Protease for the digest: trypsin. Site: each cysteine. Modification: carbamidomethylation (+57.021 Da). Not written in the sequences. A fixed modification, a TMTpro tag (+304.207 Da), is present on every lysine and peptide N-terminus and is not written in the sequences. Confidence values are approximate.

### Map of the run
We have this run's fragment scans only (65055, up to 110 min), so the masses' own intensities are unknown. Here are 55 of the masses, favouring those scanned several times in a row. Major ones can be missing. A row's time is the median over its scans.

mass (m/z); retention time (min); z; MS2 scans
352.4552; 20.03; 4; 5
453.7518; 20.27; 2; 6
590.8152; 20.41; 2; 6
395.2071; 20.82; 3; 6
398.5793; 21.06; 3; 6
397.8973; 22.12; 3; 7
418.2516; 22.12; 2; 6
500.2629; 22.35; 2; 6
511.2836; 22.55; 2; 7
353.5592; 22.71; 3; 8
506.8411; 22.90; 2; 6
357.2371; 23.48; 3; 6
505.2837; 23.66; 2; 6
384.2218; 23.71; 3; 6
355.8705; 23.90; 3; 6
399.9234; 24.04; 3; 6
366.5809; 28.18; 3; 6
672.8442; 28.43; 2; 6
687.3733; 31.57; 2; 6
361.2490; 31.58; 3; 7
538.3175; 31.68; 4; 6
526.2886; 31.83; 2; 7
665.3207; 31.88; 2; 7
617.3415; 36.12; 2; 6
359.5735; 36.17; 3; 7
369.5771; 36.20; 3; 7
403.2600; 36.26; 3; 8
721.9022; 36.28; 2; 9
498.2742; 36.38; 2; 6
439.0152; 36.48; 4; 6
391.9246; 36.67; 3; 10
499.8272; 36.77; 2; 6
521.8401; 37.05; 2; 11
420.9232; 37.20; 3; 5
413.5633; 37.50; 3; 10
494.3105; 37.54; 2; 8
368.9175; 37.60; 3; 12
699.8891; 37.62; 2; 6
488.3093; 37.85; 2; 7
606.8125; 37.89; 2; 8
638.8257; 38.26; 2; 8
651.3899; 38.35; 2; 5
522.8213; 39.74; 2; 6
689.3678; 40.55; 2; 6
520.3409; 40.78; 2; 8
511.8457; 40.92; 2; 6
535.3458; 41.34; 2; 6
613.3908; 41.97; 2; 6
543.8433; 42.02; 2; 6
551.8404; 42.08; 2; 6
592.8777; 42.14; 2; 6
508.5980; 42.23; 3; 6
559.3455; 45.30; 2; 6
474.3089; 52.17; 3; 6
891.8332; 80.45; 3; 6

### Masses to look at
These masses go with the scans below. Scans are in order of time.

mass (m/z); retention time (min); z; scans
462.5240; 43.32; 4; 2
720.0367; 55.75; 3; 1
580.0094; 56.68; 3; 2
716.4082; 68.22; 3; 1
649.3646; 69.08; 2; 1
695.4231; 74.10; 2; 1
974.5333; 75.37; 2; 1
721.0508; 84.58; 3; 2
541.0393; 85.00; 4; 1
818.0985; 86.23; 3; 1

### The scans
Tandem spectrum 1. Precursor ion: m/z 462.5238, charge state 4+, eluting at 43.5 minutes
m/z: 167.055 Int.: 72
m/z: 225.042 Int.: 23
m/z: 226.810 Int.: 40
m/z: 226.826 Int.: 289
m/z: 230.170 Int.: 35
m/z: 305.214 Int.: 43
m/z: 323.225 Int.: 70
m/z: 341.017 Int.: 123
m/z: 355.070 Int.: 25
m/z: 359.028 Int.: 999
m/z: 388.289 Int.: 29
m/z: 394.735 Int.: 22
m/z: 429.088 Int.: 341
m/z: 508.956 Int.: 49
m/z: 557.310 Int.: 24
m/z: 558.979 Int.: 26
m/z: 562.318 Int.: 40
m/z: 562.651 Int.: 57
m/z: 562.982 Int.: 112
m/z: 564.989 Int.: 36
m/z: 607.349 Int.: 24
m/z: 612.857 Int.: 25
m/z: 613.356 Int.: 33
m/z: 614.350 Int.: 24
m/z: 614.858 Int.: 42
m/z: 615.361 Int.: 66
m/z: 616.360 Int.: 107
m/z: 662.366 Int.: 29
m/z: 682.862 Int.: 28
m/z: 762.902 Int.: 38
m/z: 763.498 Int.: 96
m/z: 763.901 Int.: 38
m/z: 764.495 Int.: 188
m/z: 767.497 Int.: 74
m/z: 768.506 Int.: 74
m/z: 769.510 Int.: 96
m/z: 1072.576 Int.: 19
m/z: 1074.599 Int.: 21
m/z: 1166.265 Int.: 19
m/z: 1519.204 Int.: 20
Sequence: unidentified

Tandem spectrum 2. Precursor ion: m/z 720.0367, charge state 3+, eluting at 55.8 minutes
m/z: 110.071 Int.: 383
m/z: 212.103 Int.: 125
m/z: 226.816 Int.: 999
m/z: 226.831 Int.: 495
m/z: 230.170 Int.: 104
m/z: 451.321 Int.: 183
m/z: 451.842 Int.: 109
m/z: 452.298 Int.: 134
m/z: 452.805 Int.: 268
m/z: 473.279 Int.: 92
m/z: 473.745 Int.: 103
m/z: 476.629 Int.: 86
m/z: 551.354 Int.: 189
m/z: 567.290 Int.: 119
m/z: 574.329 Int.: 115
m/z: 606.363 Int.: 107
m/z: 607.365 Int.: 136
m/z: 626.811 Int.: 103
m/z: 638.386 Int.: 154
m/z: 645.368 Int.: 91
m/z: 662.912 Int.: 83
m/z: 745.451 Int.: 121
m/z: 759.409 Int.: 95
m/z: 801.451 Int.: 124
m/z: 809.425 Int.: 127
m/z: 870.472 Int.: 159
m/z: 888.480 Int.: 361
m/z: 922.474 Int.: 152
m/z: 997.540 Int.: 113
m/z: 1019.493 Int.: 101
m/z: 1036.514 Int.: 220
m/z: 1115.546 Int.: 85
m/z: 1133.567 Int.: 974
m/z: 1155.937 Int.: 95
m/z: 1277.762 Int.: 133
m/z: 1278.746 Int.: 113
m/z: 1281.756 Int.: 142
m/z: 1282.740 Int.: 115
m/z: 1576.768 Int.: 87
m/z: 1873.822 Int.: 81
Sequence: FVSYSHPNYNATGGAIR
Assignment confidence: high
Annotation: imm H at 110.071; PN internal at 212.103; y5 at 473.279; b2 at 551.354; y11^2+ at 567.290; y6 at 574.329; y12-H2O^2+ at 626.811; b3 at 638.386; y7 at 645.368; y8 at 759.409; b4 at 801.451; b5-H2O at 870.472; b5 at 888.480; y9 at 922.474; y10-NH3 at 1019.493; y10 at 1036.514; y11-H2O at 1115.546; y11 at 1133.567

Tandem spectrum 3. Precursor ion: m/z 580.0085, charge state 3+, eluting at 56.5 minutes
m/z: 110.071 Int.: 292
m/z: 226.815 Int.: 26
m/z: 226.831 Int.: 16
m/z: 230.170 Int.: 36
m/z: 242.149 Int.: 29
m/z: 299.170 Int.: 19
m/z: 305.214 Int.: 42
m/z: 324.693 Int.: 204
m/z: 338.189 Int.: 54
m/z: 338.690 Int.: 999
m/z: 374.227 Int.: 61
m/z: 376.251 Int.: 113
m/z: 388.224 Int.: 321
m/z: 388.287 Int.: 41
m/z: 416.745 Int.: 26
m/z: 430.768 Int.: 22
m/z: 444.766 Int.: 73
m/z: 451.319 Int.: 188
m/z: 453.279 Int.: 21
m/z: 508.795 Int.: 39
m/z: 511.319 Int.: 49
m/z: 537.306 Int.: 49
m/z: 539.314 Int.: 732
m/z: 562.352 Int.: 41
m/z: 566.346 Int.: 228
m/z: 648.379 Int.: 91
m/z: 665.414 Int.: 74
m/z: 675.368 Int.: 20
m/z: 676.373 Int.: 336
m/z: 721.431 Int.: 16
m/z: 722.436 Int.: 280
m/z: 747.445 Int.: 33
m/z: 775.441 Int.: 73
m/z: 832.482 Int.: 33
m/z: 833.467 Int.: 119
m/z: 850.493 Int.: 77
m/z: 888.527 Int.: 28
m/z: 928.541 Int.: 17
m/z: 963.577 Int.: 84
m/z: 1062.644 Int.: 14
Sequence: AYHVLQGVDK
Assignment confidence: high
Annotation: imm H at 110.071; LQ internal at 242.149; LQG internal at 299.170; tag ion at 305.214; b3^2+ at 338.690; b1 at 376.251; b4^2+ at 388.224; y5-H2O^2+ at 416.745; b5^2+ at 444.766; y1 at 451.319; b6^2+ at 508.795; a2 at 511.319; b7^2+ at 537.306; b2 at 539.314; y2 at 566.346; a3 at 648.379; y3 at 665.414; b3 at 676.373; y4 at 722.436; a4 at 747.445; b4 at 775.441; y5-H2O at 832.482; y5-NH3 at 833.467; y5 at 850.493; b5 at 888.527; y6 at 963.577; y7 at 1062.644

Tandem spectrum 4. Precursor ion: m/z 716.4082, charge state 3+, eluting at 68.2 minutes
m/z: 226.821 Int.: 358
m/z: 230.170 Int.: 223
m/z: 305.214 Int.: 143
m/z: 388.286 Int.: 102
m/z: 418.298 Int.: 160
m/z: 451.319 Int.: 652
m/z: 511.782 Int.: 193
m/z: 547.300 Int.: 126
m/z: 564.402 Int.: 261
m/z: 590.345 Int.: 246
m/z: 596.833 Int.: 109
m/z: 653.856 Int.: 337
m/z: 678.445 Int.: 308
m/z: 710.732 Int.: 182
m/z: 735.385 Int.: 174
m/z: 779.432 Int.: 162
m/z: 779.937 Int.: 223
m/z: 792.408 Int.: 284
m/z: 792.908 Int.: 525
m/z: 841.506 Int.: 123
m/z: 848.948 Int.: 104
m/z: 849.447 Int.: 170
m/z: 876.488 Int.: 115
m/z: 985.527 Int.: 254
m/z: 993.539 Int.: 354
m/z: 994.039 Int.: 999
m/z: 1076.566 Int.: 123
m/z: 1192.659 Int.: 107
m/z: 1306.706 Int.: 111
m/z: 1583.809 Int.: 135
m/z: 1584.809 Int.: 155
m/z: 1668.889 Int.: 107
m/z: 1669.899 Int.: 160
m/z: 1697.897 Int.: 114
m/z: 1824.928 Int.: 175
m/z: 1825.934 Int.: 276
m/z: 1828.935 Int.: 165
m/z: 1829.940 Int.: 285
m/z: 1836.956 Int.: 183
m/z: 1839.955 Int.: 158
Sequence: LGDRFEAVNYNLK
Assignment confidence: high
Annotation: tag ion at 305.214; b1 at 418.298; y1 at 451.319; b6^2+ at 511.782; b7^2+ at 547.300; y2 at 564.402; b3 at 590.345; b8^2+ at 596.833; b9^2+ at 653.856; y3 at 678.445; precursor-NH3^3+ at 710.732; b10^2+ at 735.385; y10^2+ at 779.432; y10^2+ isotope at 779.937; b11^2+ at 792.408; b11^2+ isotope at 792.908; y4 at 841.506; b12^2+ at 848.948; b12^2+ isotope at 849.447; b5-NH3 at 876.488; b7-NH3 at 1076.566; b8 at 1192.659; b9 at 1306.706; b11 at 1583.809; b11 isotope at 1584.809

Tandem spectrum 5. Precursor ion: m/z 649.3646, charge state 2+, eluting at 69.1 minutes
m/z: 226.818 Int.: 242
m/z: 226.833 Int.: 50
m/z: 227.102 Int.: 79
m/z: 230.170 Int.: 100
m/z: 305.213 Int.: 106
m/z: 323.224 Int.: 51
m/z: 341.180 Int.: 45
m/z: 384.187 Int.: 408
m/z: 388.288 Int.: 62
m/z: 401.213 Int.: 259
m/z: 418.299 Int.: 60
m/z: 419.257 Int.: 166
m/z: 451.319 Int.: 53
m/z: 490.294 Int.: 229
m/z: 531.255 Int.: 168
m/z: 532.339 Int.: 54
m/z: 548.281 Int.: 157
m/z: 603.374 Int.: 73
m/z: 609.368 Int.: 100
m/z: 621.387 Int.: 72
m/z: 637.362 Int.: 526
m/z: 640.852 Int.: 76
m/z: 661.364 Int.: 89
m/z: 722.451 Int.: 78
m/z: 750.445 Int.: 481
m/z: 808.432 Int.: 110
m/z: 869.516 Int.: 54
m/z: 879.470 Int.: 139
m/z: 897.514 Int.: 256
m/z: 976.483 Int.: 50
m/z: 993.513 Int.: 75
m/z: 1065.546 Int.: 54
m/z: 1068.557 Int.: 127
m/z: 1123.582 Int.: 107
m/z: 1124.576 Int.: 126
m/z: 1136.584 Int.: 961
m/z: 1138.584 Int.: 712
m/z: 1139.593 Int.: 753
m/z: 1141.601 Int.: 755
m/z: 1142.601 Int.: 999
Sequence: NAFIFPER
Assignment confidence: high
Annotation: tag ion at 305.213; y3-NH3 at 384.187; y3 at 401.213; b1 at 419.257; b2 at 490.294; y4-NH3 at 531.255; y4 at 548.281; a3 at 609.368; b3 at 637.362; precursor-NH3^2+ at 640.852; y5 at 661.364; a4 at 722.451; b4 at 750.445; y6 at 808.432; a5 at 869.516; y7 at 879.470; b5 at 897.514

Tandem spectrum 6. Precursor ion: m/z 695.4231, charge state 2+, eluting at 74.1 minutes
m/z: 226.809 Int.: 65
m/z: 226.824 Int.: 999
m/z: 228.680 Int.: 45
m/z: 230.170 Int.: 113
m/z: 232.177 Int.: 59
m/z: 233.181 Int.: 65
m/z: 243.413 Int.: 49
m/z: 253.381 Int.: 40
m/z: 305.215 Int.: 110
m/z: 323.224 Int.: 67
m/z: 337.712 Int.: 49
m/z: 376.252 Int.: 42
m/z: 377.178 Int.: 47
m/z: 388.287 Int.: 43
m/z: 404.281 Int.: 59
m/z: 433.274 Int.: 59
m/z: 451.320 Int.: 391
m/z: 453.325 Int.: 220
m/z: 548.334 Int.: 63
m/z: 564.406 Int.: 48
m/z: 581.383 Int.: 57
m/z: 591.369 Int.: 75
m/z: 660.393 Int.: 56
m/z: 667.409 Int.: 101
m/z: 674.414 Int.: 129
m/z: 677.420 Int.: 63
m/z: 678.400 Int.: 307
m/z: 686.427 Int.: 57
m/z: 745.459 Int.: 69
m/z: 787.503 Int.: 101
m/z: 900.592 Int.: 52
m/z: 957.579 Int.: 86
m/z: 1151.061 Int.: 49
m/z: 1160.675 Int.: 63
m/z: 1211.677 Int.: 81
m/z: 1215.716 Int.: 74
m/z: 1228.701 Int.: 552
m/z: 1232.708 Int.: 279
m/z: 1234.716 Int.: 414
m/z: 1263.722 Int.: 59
Sequence: QLQILLSDR
Assignment confidence: fairly high
Annotation: tag ion at 305.215; y3 at 377.178; b1 at 433.274; b3 at 674.414; precursor-H2O^2+ at 686.427; b4 at 787.503; b5 at 900.592; y8 at 957.579; b8 at 1215.716

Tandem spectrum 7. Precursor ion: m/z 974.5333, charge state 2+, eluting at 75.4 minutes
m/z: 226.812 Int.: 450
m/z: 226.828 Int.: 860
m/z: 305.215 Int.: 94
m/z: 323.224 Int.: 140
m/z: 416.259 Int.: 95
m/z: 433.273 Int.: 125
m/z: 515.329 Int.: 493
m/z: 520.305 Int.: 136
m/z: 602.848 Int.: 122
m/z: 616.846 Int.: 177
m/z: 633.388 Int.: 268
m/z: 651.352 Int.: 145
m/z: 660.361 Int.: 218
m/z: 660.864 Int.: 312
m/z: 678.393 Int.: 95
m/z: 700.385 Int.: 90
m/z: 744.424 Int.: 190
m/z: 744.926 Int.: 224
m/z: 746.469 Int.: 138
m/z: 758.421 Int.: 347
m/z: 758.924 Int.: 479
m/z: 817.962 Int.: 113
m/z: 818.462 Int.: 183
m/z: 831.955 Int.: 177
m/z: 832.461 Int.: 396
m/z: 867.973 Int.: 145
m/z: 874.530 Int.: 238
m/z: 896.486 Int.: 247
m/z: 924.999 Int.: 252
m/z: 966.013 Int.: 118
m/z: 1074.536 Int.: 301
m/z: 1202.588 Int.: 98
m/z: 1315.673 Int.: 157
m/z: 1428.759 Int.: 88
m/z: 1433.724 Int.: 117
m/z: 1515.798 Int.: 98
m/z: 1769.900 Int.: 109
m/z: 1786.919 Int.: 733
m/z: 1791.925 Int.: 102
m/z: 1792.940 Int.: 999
Sequence: GASLLQGNICDVVAAR
Assignment confidence: fairly high
Annotation: tag ion at 305.215; y4 at 416.259; b2 at 433.273; y5 at 515.329; b3 at 520.305; b4 at 633.388; b5 at 746.469; b6 at 874.530; precursor-NH3^2+ at 966.013; y10 at 1074.536; y11 at 1202.588; y12 at 1315.673; y13 at 1428.759; b11 at 1433.724; y14 at 1515.798

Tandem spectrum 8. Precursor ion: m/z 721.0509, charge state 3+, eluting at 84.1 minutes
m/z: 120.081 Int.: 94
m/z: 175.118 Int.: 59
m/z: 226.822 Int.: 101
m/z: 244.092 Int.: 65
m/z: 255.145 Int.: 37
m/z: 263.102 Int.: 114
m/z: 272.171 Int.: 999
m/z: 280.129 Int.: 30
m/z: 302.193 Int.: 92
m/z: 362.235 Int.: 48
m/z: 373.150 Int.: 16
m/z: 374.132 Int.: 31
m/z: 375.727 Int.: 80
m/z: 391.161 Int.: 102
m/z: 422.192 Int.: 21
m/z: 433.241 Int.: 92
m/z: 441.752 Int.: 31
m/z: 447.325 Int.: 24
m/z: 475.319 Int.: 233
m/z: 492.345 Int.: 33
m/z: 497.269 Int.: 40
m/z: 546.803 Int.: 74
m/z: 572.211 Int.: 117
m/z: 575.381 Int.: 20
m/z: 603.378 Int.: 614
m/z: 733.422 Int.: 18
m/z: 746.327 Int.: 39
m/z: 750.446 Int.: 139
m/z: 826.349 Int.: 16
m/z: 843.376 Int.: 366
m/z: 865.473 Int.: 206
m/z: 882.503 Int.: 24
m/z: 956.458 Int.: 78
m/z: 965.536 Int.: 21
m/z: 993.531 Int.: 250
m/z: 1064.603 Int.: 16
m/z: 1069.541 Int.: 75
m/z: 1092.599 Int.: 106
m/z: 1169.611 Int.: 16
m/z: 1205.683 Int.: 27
Sequence: GLQFDQVILPGMGNDPR
Assignment confidence: high
Annotation: imm F at 120.081; y1 at 175.118; DQ internal at 244.092; y2-NH3 at 255.145; FD internal at 263.102; y2 at 272.171; b1 at 362.235; QFD internal at 391.161; y8^2+ at 422.192; a2 at 447.325; b2 at 475.319; PGMGND internal at 572.211; a3 at 575.381; b3 at 603.378; b4-NH3 at 733.422; y7 at 746.327; b4 at 750.446; y8-NH3 at 826.349; y8 at 843.376; b5 at 865.473; y9 at 956.458; a6 at 965.536; b6 at 993.531; a7 at 1064.603; y10 at 1069.541; b7 at 1092.599; b8 at 1205.683

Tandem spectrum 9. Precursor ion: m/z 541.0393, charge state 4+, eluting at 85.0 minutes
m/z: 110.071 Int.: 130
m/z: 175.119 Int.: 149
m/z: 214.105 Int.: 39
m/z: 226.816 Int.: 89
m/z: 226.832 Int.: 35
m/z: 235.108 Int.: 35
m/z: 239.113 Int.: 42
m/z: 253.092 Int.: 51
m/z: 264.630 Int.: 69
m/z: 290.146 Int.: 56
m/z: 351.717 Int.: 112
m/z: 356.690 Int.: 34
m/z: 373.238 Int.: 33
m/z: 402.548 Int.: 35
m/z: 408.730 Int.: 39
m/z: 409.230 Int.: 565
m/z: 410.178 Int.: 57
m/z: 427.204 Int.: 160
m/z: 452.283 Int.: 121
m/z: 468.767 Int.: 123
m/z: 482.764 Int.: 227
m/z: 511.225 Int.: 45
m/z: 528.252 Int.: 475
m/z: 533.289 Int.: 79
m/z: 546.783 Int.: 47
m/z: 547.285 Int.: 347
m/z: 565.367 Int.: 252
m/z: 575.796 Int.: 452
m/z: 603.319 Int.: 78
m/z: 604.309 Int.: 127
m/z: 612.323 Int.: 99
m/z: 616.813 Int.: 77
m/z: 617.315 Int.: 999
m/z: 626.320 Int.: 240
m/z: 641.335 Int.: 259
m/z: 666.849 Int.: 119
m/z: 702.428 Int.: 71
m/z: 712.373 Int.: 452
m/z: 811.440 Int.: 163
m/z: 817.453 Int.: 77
Sequence: FLHDFEGTVVAITHDR
Assignment confidence: high
Annotation: imm H at 110.071; y1 at 175.119; y3^2+ at 214.105; TH internal at 239.113; HD internal at 253.092; y4^2+ at 264.630; y2 at 290.146; b3^2+ at 351.717; y6^2+ at 356.690; b4^2+ at 409.230; y3-NH3 at 410.178; y3 at 427.204; b1 at 452.283; b5^2+ at 482.764; y4-NH3 at 511.225; y4 at 528.252; b6^2+ at 547.285; b2 at 565.367; b7^2+ at 575.796; b8-H2O^2+ at 617.315; b8^2+ at 626.320; y5 at 641.335; b9-H2O^2+ at 666.849; b3 at 702.428; y6 at 712.373; y7 at 811.440; b4 at 817.453

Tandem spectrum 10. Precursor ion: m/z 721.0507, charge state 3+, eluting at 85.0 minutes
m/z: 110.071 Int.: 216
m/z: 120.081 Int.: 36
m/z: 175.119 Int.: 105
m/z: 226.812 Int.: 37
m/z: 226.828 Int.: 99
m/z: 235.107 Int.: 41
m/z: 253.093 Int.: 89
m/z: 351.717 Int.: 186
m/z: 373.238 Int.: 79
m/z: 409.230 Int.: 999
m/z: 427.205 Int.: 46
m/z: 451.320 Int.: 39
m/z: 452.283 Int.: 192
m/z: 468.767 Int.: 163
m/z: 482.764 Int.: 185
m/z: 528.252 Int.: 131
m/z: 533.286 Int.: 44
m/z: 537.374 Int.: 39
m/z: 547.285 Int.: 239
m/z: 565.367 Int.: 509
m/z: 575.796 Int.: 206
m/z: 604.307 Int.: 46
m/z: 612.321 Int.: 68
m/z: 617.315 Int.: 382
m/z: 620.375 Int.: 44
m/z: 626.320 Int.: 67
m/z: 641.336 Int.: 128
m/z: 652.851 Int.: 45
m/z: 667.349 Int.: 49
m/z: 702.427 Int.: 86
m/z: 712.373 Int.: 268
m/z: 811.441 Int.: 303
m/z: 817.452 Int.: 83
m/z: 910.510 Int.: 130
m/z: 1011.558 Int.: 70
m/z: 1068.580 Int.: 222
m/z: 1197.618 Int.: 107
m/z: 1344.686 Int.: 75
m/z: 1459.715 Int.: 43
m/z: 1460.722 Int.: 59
Same neutral mass as scan 9, in a different charge state and at about the same time. Shared peaks include that scan's b7^2+, b8^2+, y1, y3, y4, y5, y6 and y7.
Sequence: FLHDFEGTVVAITHDR
Assignment confidence: high
Annotation: imm H at 110.071; imm F at 120.081; y1 at 175.119; HD internal at 253.093; b3^2+ at 351.717; b4^2+ at 409.230; y3 at 427.205; b1 at 452.283; b5^2+ at 482.764; y4 at 528.252; a2 at 537.374; b6^2+ at 547.285; b2 at 565.367; b7^2+ at 575.796; b8-H2O^2+ at 617.315; b8^2+ at 626.320; y5 at 641.336; b3 at 702.427; y6 at 712.373; y7 at 811.441; b4 at 817.452; y8 at 910.510; y9 at 1011.558; y10 at 1068.580; y11 at 1197.618; y12 at 1344.686; y13 at 1459.715; y13 isotope at 1460.722

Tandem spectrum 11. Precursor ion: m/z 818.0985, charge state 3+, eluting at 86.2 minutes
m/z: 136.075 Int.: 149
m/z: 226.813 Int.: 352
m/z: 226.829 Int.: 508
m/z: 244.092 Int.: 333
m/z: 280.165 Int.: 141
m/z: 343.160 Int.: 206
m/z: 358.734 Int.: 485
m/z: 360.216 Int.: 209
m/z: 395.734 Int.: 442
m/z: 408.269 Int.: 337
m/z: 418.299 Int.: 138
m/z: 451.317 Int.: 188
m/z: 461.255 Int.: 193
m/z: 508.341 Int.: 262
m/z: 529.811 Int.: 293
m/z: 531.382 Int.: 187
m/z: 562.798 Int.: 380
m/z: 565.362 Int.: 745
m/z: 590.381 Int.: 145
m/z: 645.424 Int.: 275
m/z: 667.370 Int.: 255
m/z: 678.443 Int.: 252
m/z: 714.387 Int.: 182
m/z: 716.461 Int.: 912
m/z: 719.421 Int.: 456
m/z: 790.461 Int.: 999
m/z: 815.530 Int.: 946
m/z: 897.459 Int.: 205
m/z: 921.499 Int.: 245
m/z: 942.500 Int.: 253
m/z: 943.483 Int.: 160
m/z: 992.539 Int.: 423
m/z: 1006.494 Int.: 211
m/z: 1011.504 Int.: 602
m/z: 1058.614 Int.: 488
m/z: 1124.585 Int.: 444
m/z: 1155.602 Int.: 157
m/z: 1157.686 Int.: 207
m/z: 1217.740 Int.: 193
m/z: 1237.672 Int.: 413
Sequence: ATLEAMALQNVDILNTM(+15.99)QR
Assignment confidence: fairly high
Annotation: b3 at 590.381; y6-CH4SO at 714.387; b4 at 719.421; b5 at 790.461; b6 at 921.499; y8-CH4SO at 942.500; b7 at 992.539; y8 at 1006.494; y10-CH4SO at 1155.602

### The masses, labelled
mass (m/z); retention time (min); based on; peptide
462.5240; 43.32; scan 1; not assigned
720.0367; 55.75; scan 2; FVSYSHPNYNATGGAIR
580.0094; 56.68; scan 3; AYHVLQGVDK
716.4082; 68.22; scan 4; LGDRFEAVNYNLK
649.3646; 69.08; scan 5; NAFIFPER
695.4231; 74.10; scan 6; QLQILLSDR
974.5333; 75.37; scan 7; GASLLQGNICDVVAAR
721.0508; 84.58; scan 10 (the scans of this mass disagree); FLHDFEGTVVAITHDR
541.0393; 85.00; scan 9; FLHDFEGTVVAITHDR
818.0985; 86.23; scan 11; ATLEAMALQNVDILNTM(+15.99)QR